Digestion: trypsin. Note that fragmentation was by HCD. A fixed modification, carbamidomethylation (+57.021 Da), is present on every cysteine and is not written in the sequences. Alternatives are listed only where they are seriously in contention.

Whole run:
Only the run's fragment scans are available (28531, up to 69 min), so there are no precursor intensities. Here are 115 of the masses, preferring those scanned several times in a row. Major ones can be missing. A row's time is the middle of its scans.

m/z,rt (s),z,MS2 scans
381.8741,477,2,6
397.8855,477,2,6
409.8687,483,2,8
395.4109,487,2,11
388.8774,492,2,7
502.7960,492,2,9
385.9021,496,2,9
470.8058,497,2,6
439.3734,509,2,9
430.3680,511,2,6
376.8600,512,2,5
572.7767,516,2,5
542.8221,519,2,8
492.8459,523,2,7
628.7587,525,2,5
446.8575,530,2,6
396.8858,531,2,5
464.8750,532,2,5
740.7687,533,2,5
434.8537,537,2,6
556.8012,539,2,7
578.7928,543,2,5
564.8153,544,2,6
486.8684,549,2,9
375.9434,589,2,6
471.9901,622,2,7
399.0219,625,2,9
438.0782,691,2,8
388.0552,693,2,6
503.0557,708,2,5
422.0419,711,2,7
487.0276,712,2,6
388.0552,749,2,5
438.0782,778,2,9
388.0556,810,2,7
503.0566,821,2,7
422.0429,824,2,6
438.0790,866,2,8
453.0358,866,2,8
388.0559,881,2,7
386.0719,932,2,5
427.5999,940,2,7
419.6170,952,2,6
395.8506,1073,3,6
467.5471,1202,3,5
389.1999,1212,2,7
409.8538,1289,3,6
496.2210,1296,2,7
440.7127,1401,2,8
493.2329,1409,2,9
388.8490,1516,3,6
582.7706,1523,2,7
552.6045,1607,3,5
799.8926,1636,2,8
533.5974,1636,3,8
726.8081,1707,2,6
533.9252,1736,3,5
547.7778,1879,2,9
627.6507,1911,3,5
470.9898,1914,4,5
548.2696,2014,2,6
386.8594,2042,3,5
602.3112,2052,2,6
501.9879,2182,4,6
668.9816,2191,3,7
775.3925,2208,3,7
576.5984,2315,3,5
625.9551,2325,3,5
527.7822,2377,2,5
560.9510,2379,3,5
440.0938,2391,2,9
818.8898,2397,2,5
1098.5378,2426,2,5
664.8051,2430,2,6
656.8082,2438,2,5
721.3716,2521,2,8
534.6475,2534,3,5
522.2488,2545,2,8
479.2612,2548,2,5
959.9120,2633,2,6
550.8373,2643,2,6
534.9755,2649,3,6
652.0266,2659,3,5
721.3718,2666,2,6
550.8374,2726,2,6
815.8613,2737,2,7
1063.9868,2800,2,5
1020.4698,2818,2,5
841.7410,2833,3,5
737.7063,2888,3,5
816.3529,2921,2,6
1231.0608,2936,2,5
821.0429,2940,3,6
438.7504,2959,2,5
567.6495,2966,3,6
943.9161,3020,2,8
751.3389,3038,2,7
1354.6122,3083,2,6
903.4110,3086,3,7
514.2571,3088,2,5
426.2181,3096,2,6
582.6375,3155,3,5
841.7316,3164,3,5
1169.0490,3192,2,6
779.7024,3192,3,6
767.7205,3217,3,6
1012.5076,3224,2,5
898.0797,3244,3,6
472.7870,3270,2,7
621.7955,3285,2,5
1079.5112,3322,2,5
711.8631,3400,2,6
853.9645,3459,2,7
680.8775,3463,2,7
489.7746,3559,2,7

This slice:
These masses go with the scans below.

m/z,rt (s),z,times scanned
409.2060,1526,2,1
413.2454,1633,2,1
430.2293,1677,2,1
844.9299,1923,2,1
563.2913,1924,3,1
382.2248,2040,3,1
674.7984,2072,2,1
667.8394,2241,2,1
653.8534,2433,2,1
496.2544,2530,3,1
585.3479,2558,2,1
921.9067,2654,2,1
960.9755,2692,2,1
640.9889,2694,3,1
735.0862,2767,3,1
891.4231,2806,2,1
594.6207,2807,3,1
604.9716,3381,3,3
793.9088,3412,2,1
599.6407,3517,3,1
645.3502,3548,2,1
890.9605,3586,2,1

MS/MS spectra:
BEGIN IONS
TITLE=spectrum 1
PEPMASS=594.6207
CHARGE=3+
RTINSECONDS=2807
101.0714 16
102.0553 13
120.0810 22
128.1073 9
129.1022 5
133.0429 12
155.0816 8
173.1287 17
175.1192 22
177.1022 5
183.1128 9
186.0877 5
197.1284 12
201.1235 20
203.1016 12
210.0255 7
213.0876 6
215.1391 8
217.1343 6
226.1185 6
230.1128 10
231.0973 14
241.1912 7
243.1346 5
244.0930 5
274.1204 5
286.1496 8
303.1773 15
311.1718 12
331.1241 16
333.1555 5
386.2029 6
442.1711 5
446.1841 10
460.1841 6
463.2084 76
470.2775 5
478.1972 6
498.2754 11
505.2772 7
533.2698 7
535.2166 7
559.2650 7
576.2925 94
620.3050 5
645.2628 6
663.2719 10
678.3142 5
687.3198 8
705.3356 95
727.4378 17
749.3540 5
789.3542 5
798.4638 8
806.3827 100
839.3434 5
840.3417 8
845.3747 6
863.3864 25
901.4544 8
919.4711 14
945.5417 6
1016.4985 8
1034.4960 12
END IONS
Ions assigned: {"175.1192": "y1 +R", "303.1773": "y2 +Q", "463.2084": "y3 +C", "576.2925": "y4 +I", "705.3356": "y5 +E", "806.3827": "y6 +T", "919.4711": "y7 +L", "1034.4960": "y8 +D", "201.1235": "b2 +VT", "386.2029": "b4 +QG", "533.2698": "b5 +F", "620.3050": "b6 +S", "863.3864": "b9 +GAD", "286.1496": "y2-17", "446.1841": "y3-17", "559.2650": "y4-17", "687.3198": "y5-18", "789.3542": "y6-17", "901.4544": "y7-18", "183.1128": "b2-18", "311.1718": "b3-18", "845.3747": "b9-18", "173.1287": "a2", "505.2772": "a5", "186.0877": "internal QG", "197.1284": "internal LT-18", "203.1016": "internal TE-28", "213.0876": "internal TE-18", "215.1391": "internal LT", "230.1128": "internal TQ", "231.0973": "internal TE", "243.1346": "internal EI", "244.0930": "internal GAD", "274.1204": "internal IC", "331.1241": "internal SGAD", "333.1555": "internal QGF", "101.0714": "immonium Q", "102.0553": "immonium E", "120.0810": "immonium F", "133.0429": "immonium C(cam)"}
Best hit: VTQGFSGADLTEICQR, probability 99%

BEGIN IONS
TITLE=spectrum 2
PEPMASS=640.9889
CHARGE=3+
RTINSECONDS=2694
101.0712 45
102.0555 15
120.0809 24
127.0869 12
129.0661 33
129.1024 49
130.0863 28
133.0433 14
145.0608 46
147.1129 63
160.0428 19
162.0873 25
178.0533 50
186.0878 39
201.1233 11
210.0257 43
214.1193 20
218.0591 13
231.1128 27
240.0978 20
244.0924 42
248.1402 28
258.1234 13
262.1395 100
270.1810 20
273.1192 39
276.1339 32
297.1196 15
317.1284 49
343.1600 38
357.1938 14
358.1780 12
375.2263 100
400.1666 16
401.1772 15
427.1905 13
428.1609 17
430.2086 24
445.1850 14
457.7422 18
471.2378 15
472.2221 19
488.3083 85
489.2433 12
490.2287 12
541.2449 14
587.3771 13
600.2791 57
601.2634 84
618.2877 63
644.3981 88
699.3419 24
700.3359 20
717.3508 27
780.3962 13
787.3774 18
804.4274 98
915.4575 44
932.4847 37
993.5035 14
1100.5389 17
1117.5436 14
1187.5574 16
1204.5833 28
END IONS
Ions assigned: {"147.1129": "y1 +K", "262.1395": "y2 +D", "375.2263": "y3 +L", "488.3083": "y4 +I", "587.3771": "y5 +V", "644.3981": "y6 +G", "804.4274": "y7 +C", "932.4847": "y8 +Q", "276.1339": "b2 +QF", "489.2433": "b4 +VN", "618.2877": "b5 +E", "717.3508": "b6 +V", "129.1024": "y1-18", "130.0863": "y1-17", "915.4575": "y8-17", "457.7422": "y8-18^2", "1100.5389": "y10-17", "258.1234": "b2-18", "357.1938": "b3-18", "358.1780": "b3-17", "471.2378": "b4-18", "472.2221": "b4-17", "600.2791": "b5-18", "601.2634": "b5-17", "699.3419": "b6-18", "700.3359": "b6-17", "101.0712": "a1", "248.1402": "a2", "145.0608": "internal SG", "186.0878": "internal GQ", "214.1193": "internal VN", "218.0591": "internal CG", "244.0924": "internal NE", "270.1810": "internal GVI", "273.1192": "internal SGQ", "317.1284": "internal CGV", "343.1600": "internal VNE", "401.1772": "internal SGQQ", "430.2086": "internal CGVI", "445.1850": "internal QCGV", "490.2287": "internal FVNE", "102.0555": "immonium E", "120.0809": "immonium F", "133.0433": "immonium C(cam)"}
Best hit: QFVNEVSGQQCGVILDK, probability 99%

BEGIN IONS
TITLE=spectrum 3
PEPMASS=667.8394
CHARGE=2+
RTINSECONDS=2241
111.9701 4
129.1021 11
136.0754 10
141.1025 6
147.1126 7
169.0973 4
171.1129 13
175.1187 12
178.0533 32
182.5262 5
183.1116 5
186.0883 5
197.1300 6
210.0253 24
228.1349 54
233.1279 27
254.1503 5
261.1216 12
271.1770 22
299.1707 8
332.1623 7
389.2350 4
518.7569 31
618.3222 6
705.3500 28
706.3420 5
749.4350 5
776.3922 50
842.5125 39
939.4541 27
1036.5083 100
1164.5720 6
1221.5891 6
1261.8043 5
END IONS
Ions assigned: {"175.1187": "y1 +R", "618.3222": "y5", "705.3500": "y6 +S", "776.3922": "y7 +A", "939.4541": "y8 +Y", "1036.5083": "y9 +P", "518.7569": "y9^2", "1164.5720": "y11 +GA", "1221.5891": "y12 +G", "171.1129": "b2 +LG", "228.1349": "b3 +G", "299.1707": "b4 +A", "271.1770": "a4", "141.1025": "internal AP-28", "169.0973": "internal AP", "186.0883": "internal GGA", "233.1279": "internal PY-28", "261.1216": "internal PY", "332.1623": "internal APY", "136.0754": "immonium Y"}
Best hit: LGGAPYASNSLER, probability 99%

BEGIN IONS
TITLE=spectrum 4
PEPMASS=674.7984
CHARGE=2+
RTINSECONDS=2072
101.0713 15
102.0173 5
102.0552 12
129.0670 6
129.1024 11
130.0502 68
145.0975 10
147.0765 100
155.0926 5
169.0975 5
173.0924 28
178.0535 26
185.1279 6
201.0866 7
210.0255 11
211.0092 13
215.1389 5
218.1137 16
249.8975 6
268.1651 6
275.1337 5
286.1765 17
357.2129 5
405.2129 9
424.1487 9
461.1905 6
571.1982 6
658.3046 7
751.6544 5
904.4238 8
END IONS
Ions assigned: {"147.0765": "y1 +Q", "218.1137": "y2 +A", "275.1337": "y3 +G", "173.0924": "b2 +TA", "286.1765": "b3 +L", "357.2129": "b4 +A", "658.3046": "b7 +EGD", "129.0670": "y1-18", "130.0502": "y1-17", "201.0866": "y2-17", "268.1651": "b3-18", "145.0975": "a2", "185.1279": "internal AL", "101.0713": "immonium Q", "102.0552": "immonium E"}
Best hit: TALAEGDGTEEGAQ, probability 99%

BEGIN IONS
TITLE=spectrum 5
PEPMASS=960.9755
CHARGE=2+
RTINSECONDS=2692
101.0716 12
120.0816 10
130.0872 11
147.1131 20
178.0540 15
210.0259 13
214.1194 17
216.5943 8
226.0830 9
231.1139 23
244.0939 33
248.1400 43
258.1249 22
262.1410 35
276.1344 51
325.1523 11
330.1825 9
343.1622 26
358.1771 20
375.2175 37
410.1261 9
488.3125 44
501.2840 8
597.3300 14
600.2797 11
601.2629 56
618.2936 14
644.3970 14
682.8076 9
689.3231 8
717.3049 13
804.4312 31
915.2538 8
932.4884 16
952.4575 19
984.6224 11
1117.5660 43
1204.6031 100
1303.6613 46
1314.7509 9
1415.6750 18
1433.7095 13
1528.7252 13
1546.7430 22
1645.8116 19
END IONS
Same neutral mass as scan 2, at another charge and at about the same time. The peaks in common include scan 2's b5, y1, y2, y3, y4, y6, y7 and y8.
Ions assigned: {"147.1131": "y1 +K", "262.1410": "y2 +D", "375.2175": "y3 +L", "488.3125": "y4 +I", "644.3970": "y6 +GV", "804.4312": "y7 +C", "932.4884": "y8 +Q", "1117.5660": "y10 +GQ", "1204.6031": "y11 +S", "1303.6613": "y12 +V", "1645.8116": "y15 +VNE", "276.1344": "b2 +QF", "618.2936": "b5 +VNE", "1546.7430": "b14", "130.0872": "y1-17", "1415.6750": "y13-17", "258.1249": "b2-18", "358.1771": "b3-17", "600.2797": "b5-18", "601.2629": "b5-17", "1528.7252": "b14-18", "101.0716": "a1", "248.1400": "a2", "952.4575": "precursor-17^2", "214.1194": "internal VN", "226.0830": "internal NE-18", "244.0939": "internal NE", "325.1523": "internal VNE-18", "343.1622": "internal VNE", "120.0816": "immonium F"}
Best hit: QFVNEVSGQQCGVILDK, probability 99%

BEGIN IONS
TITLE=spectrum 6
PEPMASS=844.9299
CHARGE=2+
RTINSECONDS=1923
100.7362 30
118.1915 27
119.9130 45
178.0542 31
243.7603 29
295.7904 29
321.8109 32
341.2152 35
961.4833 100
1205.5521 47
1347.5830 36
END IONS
Ions assigned: {"961.4833": "y10", "1205.5521": "y12 +DE", "341.2152": "b4"}
Best hit: GAVLAADEPAGAAPQHGR as its M+1 isotope, probability 60%; alternatively something unlisted, probability 40%

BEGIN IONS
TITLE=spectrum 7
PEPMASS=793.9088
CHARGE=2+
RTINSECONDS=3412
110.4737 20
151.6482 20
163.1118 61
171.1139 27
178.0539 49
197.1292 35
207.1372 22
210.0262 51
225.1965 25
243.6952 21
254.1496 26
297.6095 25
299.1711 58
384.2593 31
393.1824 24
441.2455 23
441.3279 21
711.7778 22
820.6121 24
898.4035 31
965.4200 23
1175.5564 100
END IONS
Ions assigned: {"393.1824": "y3 +DMK", "965.4200": "y8", "1175.5564": "y10 +PL", "299.1711": "b4"}
Best hit: AGLGLPLLSEDQDMK, probability 90%

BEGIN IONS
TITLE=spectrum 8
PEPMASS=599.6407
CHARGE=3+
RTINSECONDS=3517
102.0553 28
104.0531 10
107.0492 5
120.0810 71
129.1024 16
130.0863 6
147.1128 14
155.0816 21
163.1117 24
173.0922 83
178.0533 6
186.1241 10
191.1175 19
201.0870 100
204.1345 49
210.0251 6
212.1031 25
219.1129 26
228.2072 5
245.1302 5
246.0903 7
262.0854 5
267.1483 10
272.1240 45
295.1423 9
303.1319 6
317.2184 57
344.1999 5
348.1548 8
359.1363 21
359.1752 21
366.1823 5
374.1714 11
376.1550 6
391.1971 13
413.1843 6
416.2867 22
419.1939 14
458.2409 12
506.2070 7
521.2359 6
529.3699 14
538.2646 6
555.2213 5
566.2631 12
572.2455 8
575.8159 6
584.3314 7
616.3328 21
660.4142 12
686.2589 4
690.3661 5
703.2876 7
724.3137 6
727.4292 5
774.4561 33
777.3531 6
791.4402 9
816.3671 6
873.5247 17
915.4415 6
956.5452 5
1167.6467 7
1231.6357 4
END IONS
Ions assigned: {"147.1128": "y1 +K", "204.1345": "y2 +G", "317.2184": "y3 +L", "416.2867": "y4 +V", "529.3699": "y5 +L", "660.4142": "y6 +M", "774.4561": "y7 +N", "873.5247": "y8 +V", "616.3328": "y11^2 +PNM[+15.9949]", "201.0870": "b2 +AE", "272.1240": "b3 +A", "419.1939": "b4 +F", "566.2631": "b5 +F", "777.3531": "b7 +PN", "129.1024": "y1-18", "130.0863": "y1-17", "186.1241": "y2-18", "584.3314": "y11-64^2", "173.0922": "a2", "391.1971": "a4", "538.2646": "a5", "191.1175": "internal AF-28", "212.1031": "internal PN", "219.1129": "internal AF", "245.1302": "internal FP", "246.0903": "internal NM", "262.0854": "internal NM[+15.9949]", "267.1483": "internal FF-28", "295.1423": "internal FF", "344.1999": "internal MLV", "348.1548": "internal EAF", "359.1363": "internal PNM[+15.9949]", "359.1752": "internal NML", "366.1823": "internal AFF", "458.2409": "internal VNML", "506.2070": "internal FPNM[+15.9949]", "572.2455": "internal PNM[+15.9949]VN", "703.2876": "internal PNM[+15.9949]VNM", "102.0553": "immonium E", "104.0531": "immonium M", "120.0810": "immonium F"}
Best hit: AEAFFPNM[+15.9949]VNMLVLGK, probability 99%

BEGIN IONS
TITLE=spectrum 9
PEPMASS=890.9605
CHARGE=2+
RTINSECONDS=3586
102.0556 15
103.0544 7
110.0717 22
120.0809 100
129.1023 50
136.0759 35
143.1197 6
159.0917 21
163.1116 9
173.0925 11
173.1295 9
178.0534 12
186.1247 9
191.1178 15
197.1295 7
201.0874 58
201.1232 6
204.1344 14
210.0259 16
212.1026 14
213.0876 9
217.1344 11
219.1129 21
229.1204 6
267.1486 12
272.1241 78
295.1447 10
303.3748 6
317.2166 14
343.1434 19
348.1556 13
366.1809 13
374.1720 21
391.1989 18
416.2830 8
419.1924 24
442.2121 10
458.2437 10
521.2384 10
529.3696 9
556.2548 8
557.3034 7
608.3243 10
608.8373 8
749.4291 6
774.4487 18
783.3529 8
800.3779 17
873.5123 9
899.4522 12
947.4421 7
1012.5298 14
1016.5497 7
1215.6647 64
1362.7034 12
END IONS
Relative to scan 8, the neutral mass is about 15.99 Da lighter. Shared peaks include scan 8's b3, b4, y2, y3, y4, y5, y7 and y8. Shifted by that mass, divided by the ion's charge: that scan's y11^2 to 608.3243.
Ions assigned: {"204.1344": "y2 +GK", "317.2166": "y3 +L", "416.2830": "y4 +V", "529.3696": "y5 +L", "774.4487": "y7 +NM", "873.5123": "y8 +V", "1215.6647": "y11 +PNM", "608.3243": "y11^2", "1362.7034": "y12 +F", "201.0874": "b2 +AE", "272.1241": "b3 +A", "419.1924": "b4 +F", "129.1023": "y1-18", "186.1247": "y2-18", "173.0925": "a2", "391.1989": "a4", "191.1178": "internal AF-28", "212.1026": "internal PN", "219.1129": "internal AF", "267.1486": "internal FF-28", "295.1447": "internal FF", "343.1434": "internal PNM", "348.1556": "internal EAF", "366.1809": "internal AFF", "442.2121": "internal PNMV", "458.2437": "internal VNML", "556.2548": "internal PNMVN", "102.0556": "immonium E", "120.0809": "immonium F"}
Best hit: AEAFFPNMVNMLVLGK, probability 99%

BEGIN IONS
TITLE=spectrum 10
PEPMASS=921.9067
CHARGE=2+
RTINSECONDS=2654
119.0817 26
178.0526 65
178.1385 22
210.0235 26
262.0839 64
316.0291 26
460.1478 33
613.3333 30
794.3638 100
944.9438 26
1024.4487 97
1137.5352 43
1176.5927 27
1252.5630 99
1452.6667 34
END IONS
Ions assigned: {"794.3638": "y6", "1024.4487": "y8 +TE", "1137.5352": "y9 +L", "1252.5630": "y10 +D", "1452.6667": "y12 +SI", "262.0839": "b2 +TC", "460.1478": "b4-18"}
Best hit: TCESIDLTEPETEYR, probability 90%

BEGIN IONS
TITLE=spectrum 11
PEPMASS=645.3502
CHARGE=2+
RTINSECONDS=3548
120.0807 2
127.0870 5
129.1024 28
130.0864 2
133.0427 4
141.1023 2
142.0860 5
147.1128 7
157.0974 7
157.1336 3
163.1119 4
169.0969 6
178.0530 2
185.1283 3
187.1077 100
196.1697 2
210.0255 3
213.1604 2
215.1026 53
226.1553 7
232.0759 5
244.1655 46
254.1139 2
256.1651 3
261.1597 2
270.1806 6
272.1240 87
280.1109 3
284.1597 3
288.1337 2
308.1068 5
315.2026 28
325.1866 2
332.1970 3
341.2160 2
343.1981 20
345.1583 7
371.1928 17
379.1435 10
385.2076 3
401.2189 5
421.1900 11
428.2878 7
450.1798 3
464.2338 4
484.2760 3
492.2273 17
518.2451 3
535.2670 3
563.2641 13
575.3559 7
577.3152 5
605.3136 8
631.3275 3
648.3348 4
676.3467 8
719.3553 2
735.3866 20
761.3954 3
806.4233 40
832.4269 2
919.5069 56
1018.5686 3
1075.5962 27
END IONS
Ions assigned: {"147.1128": "y1 +K", "244.1655": "y2 +P", "315.2026": "y3 +A", "428.2878": "y4 +L", "575.3559": "y5 +F", "735.3866": "y6 +C", "806.4233": "y7 +A", "919.5069": "y8 +L", "1018.5686": "y9 +V", "1075.5962": "y10 +G", "215.1026": "b2 +DV", "272.1240": "b3 +G", "371.1928": "b4 +V", "484.2760": "b5 +L", "129.1024": "y1-18", "130.0864": "y1-17", "226.1553": "y2-18", "254.1139": "b3-18", "187.1077": "a2", "343.1981": "a4", "141.1023": "internal AP-28", "157.0974": "internal VG", "157.1336": "internal LA-28", "169.0969": "internal AP", "185.1283": "internal LA", "213.1604": "internal VL", "232.0759": "internal AC", "256.1651": "internal VGV", "261.1597": "internal FL", "270.1806": "internal GVL", "280.1109": "internal CF-28", "308.1068": "internal CF", "332.1970": "internal FLA", "341.2160": "internal GVLA", "345.1583": "internal LAC", "379.1435": "internal ACF", "421.1900": "internal CFL", "492.2273": "internal LACF", "120.0807": "immonium F", "133.0427": "immonium C(cam)"}
Best hit: DVGVLACFLAPK, probability 99%

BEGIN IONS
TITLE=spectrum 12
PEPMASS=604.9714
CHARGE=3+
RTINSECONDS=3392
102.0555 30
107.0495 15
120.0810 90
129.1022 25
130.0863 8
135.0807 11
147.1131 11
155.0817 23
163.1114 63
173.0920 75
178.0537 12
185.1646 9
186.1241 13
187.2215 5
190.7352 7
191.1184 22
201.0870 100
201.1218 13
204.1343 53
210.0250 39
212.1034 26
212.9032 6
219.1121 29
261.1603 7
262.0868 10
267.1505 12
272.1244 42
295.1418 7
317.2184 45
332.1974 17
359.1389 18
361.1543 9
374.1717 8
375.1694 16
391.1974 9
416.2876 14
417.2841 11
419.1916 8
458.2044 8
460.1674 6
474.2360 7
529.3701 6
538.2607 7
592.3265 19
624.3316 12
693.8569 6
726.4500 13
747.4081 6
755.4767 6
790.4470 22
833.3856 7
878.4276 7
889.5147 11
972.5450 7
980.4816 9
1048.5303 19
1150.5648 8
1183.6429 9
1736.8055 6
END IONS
Compared with scan 8, this peptide measures about 15.99 Da heavier. Recurring here: scan 8's b2, b3, b4, y1, y2, y3, y4 and y5. Moved by the same mass, divided by the ion's charge: that scan's y7 to 790.4470, y8 to 889.5147, y11^2 to 624.3316.
Ions assigned: {"147.1131": "y1 +K", "204.1343": "y2 +G", "317.2184": "y3 +L", "416.2876": "y4 +V", "529.3701": "y5 +L", "790.4470": "y7 +NM[+15.9949]", "889.5147": "y8 +V", "624.3316": "y11^2 +PNM[+15.9949]", "201.0870": "b2 +AE", "272.1244": "b3 +A", "419.1916": "b4 +F", "129.1022": "y1-18", "130.0863": "y1-17", "186.1241": "y2-18", "726.4500": "y7-64", "1183.6429": "y11-64", "592.3265": "y11-64^2", "173.0920": "a2", "391.1974": "a4", "191.1184": "internal AF-28", "212.1034": "internal PN", "219.1121": "internal AF", "262.0868": "internal NM[+15.9949]", "267.1505": "internal FF-28", "295.1418": "internal FF", "359.1389": "internal PNM[+15.9949]", "361.1543": "internal NM[+15.9949]V", "375.1694": "internal NM[+15.9949]L", "458.2044": "internal PNM[+15.9949]V", "474.2360": "internal VNM[+15.9949]L", "102.0555": "immonium E", "120.0810": "immonium F"}
Best hit: AEAFFPNM[+15.9949]VNM[+15.9949]LVLGK, probability 99%

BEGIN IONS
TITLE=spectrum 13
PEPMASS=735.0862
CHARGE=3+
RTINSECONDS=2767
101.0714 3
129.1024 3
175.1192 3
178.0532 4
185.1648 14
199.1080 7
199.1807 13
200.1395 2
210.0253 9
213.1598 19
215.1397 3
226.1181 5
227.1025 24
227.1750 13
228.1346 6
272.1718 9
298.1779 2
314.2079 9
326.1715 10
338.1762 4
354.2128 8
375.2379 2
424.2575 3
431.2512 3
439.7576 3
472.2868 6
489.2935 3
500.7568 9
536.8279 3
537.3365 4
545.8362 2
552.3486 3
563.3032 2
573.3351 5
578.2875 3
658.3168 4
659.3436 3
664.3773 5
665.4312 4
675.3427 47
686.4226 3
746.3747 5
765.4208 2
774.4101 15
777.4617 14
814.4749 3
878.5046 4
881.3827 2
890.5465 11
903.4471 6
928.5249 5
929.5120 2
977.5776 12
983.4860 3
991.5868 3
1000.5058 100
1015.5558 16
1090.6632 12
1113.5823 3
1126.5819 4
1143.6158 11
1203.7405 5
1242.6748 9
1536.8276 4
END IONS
Ions assigned: {"175.1192": "y1 +R", "578.2875": "y5", "675.3427": "y6 +P", "338.1762": "y6^2", "774.4101": "y7 +V", "903.4471": "y8 +E", "1000.5058": "y9 +P", "500.7568": "y9^2", "1113.5823": "y10 +L", "1536.8276": "y14", "213.1598": "b2 +VL", "314.2079": "b3 +T", "977.5776": "b9", "489.2935": "b9^2", "1090.6632": "b10 +L", "545.8362": "b10^2", "1203.7405": "b11 +L", "658.3168": "y6-17", "983.4860": "y9-17", "536.8279": "b10-18^2", "185.1648": "a2", "199.1080": "internal TP", "199.1807": "internal LL-28", "200.1395": "internal NL-28", "215.1397": "internal LT", "226.1181": "internal PQ", "227.1025": "internal PE", "227.1750": "internal LL", "228.1346": "internal NL", "326.1715": "internal PEV", "354.2128": "internal PQK", "424.2575": "internal PVNL", "537.3365": "internal PVNLL", "664.3773": "internal PQKPVN", "101.0714": "immonium Q"}
Best hit: VLTPQKPVNLLPEVPSQTSR, probability 95%

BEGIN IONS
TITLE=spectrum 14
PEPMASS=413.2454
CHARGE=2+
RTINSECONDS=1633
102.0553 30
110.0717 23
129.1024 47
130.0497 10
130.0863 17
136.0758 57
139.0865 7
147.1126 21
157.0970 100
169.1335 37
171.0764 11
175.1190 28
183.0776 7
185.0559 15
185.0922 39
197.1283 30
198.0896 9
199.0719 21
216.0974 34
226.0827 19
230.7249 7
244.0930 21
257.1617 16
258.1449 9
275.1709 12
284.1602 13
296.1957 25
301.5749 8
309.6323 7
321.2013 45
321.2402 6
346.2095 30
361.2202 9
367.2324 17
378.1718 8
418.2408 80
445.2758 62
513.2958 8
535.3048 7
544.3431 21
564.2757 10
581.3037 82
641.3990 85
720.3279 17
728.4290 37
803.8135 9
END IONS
Ions assigned: {"147.1126": "y1 +K", "275.1709": "y2 +Q", "346.2095": "y3 +A", "445.2758": "y4 +V", "544.3431": "y5 +V", "641.3990": "y6 +P", "321.2013": "y6^2", "728.4290": "y7 +S", "185.0922": "b2 +PS", "129.1024": "y1-18", "130.0863": "y1-17", "257.1617": "y2-18", "258.1449": "y2-17", "157.0970": "a2", "284.1602": "internal SPV", "296.1957": "internal PVV", "367.2324": "internal PVVA"}
Best hit: PSPVVAQK, probability 99%

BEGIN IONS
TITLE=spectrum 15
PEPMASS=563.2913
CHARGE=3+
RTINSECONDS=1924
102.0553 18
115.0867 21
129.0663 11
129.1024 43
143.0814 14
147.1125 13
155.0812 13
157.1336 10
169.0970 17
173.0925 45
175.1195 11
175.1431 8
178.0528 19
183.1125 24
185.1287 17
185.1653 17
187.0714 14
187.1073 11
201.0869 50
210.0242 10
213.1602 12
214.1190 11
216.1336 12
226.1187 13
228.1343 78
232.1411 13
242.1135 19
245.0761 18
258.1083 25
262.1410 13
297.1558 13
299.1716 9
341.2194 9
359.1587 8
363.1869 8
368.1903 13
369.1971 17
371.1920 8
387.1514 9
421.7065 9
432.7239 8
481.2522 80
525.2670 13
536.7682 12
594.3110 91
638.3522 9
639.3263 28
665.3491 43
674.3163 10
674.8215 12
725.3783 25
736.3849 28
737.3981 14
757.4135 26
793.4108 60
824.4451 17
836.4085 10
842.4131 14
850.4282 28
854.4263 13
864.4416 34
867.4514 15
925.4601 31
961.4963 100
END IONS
Ions assigned: {"175.1195": "y1 +R", "232.1411": "y2 +G", "369.1971": "y3 +H", "594.3110": "y5 +PQ", "665.3491": "y6 +A", "736.3849": "y7 +A", "793.4108": "y8 +G", "864.4416": "y9 +A", "432.7239": "y9^2", "961.4963": "y10 +P", "481.2522": "y10^2", "674.3163": "y14^2", "129.0663": "b2 +GA", "228.1343": "b3 +V", "341.2194": "b4 +L", "536.7682": "y11-18^2", "115.0867": "internal AA-28", "143.0814": "internal AA", "157.1336": "internal LA-28", "169.0970": "internal PA", "185.1287": "internal LA", "185.1653": "internal VL-28", "187.0714": "internal AD", "213.1602": "internal VL", "226.1187": "internal PQ", "245.0761": "internal DE", "258.1083": "internal AAD", "297.1558": "internal APQ", "368.1903": "internal AAPQ", "371.1920": "internal LAAD", "387.1514": "internal AADE", "102.0553": "immonium E", "674.8215": "y14^2+i"}
Best hit: GAVLAADEPAGAAPQHGR, probability 99%
Apparently also in the isolation window: AEAESLYQSK (2+), giving y1 147.1125, b2 201.0869, y4 525.2670, y5 638.3522, y6 725.3783, y7 854.4263, y8 925.4601

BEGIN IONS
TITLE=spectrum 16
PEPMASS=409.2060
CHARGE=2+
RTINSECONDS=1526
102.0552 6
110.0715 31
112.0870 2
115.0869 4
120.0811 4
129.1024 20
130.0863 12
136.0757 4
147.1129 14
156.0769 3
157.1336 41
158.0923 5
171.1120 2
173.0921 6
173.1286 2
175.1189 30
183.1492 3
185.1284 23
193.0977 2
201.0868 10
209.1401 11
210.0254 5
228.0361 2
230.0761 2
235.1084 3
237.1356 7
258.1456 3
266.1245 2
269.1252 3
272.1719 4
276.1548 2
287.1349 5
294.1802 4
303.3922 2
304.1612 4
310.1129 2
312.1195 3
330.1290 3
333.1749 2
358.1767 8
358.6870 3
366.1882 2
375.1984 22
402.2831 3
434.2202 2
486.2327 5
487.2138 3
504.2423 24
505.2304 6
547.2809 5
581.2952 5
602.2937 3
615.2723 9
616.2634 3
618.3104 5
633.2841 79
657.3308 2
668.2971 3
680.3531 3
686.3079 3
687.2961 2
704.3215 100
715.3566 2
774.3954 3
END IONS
Ions assigned: {"175.1189": "y1 +R", "304.1612": "y2 +E", "375.1984": "y3 +A", "504.2423": "y4 +E", "633.2841": "y5 +E", "704.3215": "y6 +A", "185.1284": "b2 +IA", "158.0923": "y1-17", "287.1349": "y2-17", "486.2327": "y4-18", "487.2138": "y4-17", "615.2723": "y5-18", "616.2634": "y5-17", "686.3079": "y6-18", "687.2961": "y6-17", "157.1336": "a2", "173.0921": "internal AE-28", "201.0868": "internal AE", "312.1195": "internal AEE-18", "330.1290": "internal AEE", "102.0552": "immonium E", "112.0870": "immonium R-17"}
Best hit: IAEEAER, probability 99%

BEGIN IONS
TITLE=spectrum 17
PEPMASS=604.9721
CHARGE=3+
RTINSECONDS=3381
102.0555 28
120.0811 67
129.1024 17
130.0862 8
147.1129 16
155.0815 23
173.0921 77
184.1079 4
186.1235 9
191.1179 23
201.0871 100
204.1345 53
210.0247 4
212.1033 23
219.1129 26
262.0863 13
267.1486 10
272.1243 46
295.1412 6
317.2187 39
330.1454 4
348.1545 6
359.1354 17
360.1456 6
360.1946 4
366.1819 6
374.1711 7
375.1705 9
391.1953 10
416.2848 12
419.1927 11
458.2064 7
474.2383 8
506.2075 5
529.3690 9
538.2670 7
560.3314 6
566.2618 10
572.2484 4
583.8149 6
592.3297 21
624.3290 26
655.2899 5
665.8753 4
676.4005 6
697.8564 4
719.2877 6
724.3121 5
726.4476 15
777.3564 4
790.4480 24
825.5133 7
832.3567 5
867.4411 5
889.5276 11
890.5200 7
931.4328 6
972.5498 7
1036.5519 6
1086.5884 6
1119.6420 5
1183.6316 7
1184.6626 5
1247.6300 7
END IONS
Same precursor as scan 12 and at about the same time. Shared peaks include scan 12's b4, y1, y2, y3, y4, y5, y7 and y11^2.
Ions assigned: {"147.1129": "y1 +K", "204.1345": "y2 +G", "317.2187": "y3 +L", "416.2848": "y4 +V", "529.3690": "y5 +L", "676.4005": "y6 +M[+15.9949]", "790.4480": "y7 +N", "1036.5519": "y9 +M[+15.9949]V", "624.3290": "y11^2 +PN", "697.8564": "y12^2 +F", "201.0871": "b2 +AE", "272.1243": "b3 +A", "419.1927": "b4 +F", "566.2618": "b5 +F", "777.3564": "b7 +PN", "129.1024": "y1-18", "130.0862": "y1-17", "186.1235": "y2-18", "726.4476": "y7-64", "972.5498": "y9-64", "592.3297": "y11-64^2", "173.0921": "a2", "391.1953": "a4", "538.2670": "a5", "184.1079": "internal PN-28", "191.1179": "internal AF-28", "212.1033": "internal PN", "219.1129": "internal AF", "262.0863": "internal NM[+15.9949]", "330.1454": "internal EAF-18", "348.1545": "internal EAF", "359.1354": "internal PNM[+15.9949]", "360.1946": "internal M[+15.9949]LV", "366.1819": "internal AFF", "375.1705": "internal NM[+15.9949]L", "458.2064": "internal PNM[+15.9949]V", "474.2383": "internal VNM[+15.9949]L", "506.2075": "internal FPNM[+15.9949]", "572.2484": "internal PNM[+15.9949]VN", "719.2877": "internal PNM[+15.9949]VNM[+15.9949]", "102.0555": "immonium E", "120.0811": "immonium F"}
Best hit: AEAFFPNM[+15.9949]VNM[+15.9949]LVLGK, probability 99%

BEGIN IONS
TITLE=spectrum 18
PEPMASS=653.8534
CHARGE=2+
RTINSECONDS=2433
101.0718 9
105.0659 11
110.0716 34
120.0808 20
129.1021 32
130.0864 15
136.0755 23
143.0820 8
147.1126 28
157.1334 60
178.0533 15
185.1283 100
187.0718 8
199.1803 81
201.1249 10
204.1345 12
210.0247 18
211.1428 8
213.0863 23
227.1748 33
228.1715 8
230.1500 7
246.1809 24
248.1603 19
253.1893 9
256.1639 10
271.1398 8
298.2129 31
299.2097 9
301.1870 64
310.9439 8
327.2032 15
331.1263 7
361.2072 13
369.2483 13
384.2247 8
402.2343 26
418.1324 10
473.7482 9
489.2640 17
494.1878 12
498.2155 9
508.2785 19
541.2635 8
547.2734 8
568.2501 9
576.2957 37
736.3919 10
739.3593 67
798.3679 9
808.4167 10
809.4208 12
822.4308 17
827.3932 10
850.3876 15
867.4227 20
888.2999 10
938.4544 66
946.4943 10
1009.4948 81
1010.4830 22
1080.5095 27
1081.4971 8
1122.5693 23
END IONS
Ions assigned: {"147.1126": "y1 +K", "246.1809": "y2 +V", "361.2072": "y3 +D", "489.2640": "y5 +GA", "576.2957": "y6 +S", "739.3593": "y7 +Y", "867.4227": "y8 +Q", "938.4544": "y9 +A", "1009.4948": "y10 +A", "1122.5693": "y11 +I", "185.1283": "b2 +AL", "298.2129": "b3 +I", "369.2483": "b4 +A", "946.4943": "b10", "129.1021": "y1-18", "130.0864": "y1-17", "228.1715": "y2-18", "850.3876": "y8-17", "157.1334": "a2", "143.0820": "internal AA", "187.0718": "internal AD", "199.1803": "internal LI-28", "227.1748": "internal LI", "256.1639": "internal IAA", "271.1398": "internal AAQ", "331.1263": "internal SGAD", "384.2247": "internal IAAQ", "101.0718": "immonium Q", "136.0755": "immonium Y"}
Best hit: ALIAAQYSGADVK, probability 99%

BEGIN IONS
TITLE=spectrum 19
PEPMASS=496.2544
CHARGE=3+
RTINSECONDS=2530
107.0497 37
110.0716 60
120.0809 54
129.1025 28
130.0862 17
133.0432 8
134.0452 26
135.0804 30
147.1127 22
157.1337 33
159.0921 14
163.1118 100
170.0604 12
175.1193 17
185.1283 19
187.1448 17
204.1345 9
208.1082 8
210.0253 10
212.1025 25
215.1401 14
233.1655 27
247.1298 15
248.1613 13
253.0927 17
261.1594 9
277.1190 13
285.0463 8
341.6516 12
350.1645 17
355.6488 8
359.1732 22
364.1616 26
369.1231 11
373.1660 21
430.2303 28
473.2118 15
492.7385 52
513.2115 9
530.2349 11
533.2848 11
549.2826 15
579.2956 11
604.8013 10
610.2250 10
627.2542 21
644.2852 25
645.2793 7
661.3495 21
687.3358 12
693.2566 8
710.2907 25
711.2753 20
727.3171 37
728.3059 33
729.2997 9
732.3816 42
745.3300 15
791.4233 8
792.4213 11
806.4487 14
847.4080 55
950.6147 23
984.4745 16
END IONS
Ions assigned: {"175.1193": "y1 +R", "533.2848": "y4 +CVV", "661.3495": "y6 +GA", "732.3816": "y7 +A", "847.4080": "y8 +D", "984.4745": "y9 +H", "492.7385": "y9^2", "549.2826": "y10^2 +I", "687.3358": "y12^2 +FE", "261.1594": "b2 +LF", "604.8013": "y11-18^2", "233.1655": "a2", "359.1732": "internal CVV", "110.0716": "immonium H", "120.0809": "immonium F", "133.0432": "immonium C(cam)"}
Best hit: LFEIHDAGACVVR, probability 99%

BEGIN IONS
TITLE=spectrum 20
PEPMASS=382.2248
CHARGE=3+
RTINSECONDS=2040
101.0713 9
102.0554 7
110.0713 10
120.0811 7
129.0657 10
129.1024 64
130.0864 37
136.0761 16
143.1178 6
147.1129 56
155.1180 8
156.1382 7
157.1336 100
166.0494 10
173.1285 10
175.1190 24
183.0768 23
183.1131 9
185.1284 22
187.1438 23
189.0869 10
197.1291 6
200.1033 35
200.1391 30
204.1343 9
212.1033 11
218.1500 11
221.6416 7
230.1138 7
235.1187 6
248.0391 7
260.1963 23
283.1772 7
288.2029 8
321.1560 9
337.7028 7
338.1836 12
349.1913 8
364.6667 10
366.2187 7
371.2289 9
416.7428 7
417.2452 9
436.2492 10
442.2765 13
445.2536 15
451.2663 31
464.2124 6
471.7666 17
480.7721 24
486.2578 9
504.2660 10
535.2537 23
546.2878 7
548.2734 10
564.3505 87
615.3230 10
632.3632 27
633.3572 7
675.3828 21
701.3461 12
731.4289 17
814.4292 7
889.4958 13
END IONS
Ions assigned: {"147.1129": "y1 +K", "260.1963": "y2 +L", "504.2660": "y4 +DE", "632.3632": "y5 +K", "731.4289": "y6 +V", "366.2187": "y6^2", "416.7428": "y7^2 +T", "889.4958": "y8 +G", "445.2536": "y8^2", "480.7721": "y9^2 +A", "185.1284": "b2 +AL", "129.1024": "y1-18", "130.0864": "y1-17", "371.2289": "y3-18", "486.2578": "y4-18", "436.2492": "y8-18^2", "471.7666": "y9-18^2", "157.1336": "a2", "212.1033": "internal AGT-18", "230.1138": "internal AGT", "102.0554": "immonium E"}
Best hit: ALAGTVKDELK, probability 99%

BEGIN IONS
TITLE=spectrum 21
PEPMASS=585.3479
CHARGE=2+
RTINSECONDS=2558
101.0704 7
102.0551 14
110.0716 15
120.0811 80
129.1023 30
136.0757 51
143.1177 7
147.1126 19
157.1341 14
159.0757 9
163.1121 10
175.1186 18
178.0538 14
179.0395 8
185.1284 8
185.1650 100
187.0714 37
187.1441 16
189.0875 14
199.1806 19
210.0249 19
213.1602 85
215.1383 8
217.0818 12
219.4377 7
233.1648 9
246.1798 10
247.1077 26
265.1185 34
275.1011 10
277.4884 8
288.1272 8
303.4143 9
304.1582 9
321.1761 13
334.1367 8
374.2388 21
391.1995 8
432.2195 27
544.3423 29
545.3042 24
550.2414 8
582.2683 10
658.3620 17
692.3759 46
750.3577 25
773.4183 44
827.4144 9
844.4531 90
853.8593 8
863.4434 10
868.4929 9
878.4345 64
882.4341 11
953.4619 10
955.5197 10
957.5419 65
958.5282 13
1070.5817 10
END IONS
Ions assigned: {"147.1126": "y1 +K", "246.1798": "y2 +V", "374.2388": "y4 +GA", "544.3423": "y6 +GI", "773.4183": "y8 +NN[+0.9840]", "844.4531": "y9 +A", "957.5419": "y10 +I", "213.1602": "b2 +VL", "129.1023": "y1-18", "827.4144": "y9-17", "185.1650": "a2"}
Best hit: VLIANN[+0.9840]GIGAVK, probability 90%; alternatively VLIAN[+0.9840]NGIGAVK, probability 5%
Too few site-determining ions to place the modification firmly.

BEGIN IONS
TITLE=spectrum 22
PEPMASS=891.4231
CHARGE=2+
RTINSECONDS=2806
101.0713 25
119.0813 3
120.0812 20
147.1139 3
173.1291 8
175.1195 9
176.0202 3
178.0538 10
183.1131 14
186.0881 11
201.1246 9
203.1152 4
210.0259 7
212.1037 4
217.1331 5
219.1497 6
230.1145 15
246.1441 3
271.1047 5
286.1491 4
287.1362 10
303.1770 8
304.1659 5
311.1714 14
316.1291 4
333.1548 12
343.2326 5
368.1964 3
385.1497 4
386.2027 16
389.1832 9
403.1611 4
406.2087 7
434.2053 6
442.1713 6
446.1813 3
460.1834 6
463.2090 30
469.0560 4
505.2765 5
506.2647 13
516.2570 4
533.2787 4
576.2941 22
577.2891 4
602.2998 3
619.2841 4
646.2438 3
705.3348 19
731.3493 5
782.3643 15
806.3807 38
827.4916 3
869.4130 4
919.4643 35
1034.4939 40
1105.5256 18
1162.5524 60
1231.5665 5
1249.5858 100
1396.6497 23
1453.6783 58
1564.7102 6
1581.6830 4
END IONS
Same neutral mass as scan 1, in a different charge state and at about the same time. Shared peaks include that scan's y1, y2, y3, y4, y5, y6, y7 and y8.
Ions assigned: {"175.1195": "y1 +R", "303.1770": "y2 +Q", "463.2090": "y3 +C", "576.2941": "y4 +I", "705.3348": "y5 +E", "806.3807": "y6 +T", "919.4643": "y7 +L", "1034.4939": "y8 +D", "1105.5256": "y9 +A", "1162.5524": "y10 +G", "1249.5858": "y11 +S", "1396.6497": "y12 +F", "1453.6783": "y13 +G", "201.1246": "b2 +VT", "386.2027": "b4 +QG", "533.2787": "b5 +F", "286.1491": "y2-17", "446.1813": "y3-17", "1231.5665": "y11-18", "1564.7102": "y14-17", "782.3643": "y14-18^2", "183.1131": "b2-18", "311.1714": "b3-18", "368.1964": "b4-18", "602.2998": "b6-18", "173.1291": "a2", "505.2765": "a5", "186.0881": "internal QG", "212.1037": "internal TQ-18", "230.1145": "internal TQ", "287.1362": "internal TQG", "333.1548": "internal QGF", "434.2053": "internal TQGF", "101.0713": "immonium Q", "120.0812": "immonium F"}
Best hit: VTQGFSGADLTEICQR, probability 90%

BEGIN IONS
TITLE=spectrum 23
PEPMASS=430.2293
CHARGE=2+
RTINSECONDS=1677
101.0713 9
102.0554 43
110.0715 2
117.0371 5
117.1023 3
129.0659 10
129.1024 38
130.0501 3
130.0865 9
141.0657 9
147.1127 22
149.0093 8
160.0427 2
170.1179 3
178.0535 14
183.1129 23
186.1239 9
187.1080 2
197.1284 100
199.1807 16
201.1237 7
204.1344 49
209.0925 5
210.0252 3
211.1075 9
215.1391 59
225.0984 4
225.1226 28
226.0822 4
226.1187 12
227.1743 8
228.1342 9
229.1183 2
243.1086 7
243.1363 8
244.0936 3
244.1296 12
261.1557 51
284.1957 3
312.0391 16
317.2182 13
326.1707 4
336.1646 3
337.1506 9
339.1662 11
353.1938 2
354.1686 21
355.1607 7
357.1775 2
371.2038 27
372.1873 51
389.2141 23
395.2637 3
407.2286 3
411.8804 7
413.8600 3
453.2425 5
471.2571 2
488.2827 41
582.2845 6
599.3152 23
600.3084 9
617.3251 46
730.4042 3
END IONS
Ions assigned: {"147.1127": "y1 +K", "261.1557": "y2 +N", "389.2141": "y3 +Q", "488.2827": "y4 +V", "617.3251": "y5 +E", "730.4042": "y6 +L", "243.1363": "b2 +EL", "129.1024": "y1-18", "130.0865": "y1-17", "244.1296": "y2-17", "371.2038": "y3-18", "372.1873": "y3-17", "471.2571": "y4-17", "225.1226": "b2-18", "354.1686": "b3-18", "102.0554": "a1", "215.1391": "a2", "201.1237": "internal EV-28", "211.1075": "internal EV-18", "228.1342": "internal VQ", "229.1183": "internal EV", "243.1086": "internal QN", "339.1662": "internal EVQ-18", "357.1775": "internal EVQ", "101.0713": "immonium Q"}
Best hit: ELEVQNK, probability 98%

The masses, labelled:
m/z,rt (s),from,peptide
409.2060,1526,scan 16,IAEEAER
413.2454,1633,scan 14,PSPVVAQK
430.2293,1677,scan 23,ELEVQNK
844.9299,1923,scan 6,GAVLAADEPAGAAPQHGR as its M+1 isotope (uncertain)
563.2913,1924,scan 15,GAVLAADEPAGAAPQHGR
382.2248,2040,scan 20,ALAGTVKDELK
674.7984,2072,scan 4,TALAEGDGTEEGAQ
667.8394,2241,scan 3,LGGAPYASNSLER
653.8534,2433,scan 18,ALIAAQYSGADVK
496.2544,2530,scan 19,LFEIHDAGACVVR
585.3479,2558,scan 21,VLIANN[+0.9840]GIGAVK (site uncertain)
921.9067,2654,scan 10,TCESIDLTEPETEYR
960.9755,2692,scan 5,QFVNEVSGQQCGVILDK
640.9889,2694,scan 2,QFVNEVSGQQCGVILDK
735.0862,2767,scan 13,VLTPQKPVNLLPEVPSQTSR
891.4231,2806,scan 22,VTQGFSGADLTEICQR
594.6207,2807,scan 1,VTQGFSGADLTEICQR
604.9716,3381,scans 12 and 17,AEAFFPNM[+15.9949]VNM[+15.9949]LVLGK
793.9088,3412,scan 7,AGLGLPLLSEDQDMK
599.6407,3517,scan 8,AEAFFPNM[+15.9949]VNMLVLGK
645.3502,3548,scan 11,DVGVLACFLAPK
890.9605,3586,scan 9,AEAFFPNMVNMLVLGK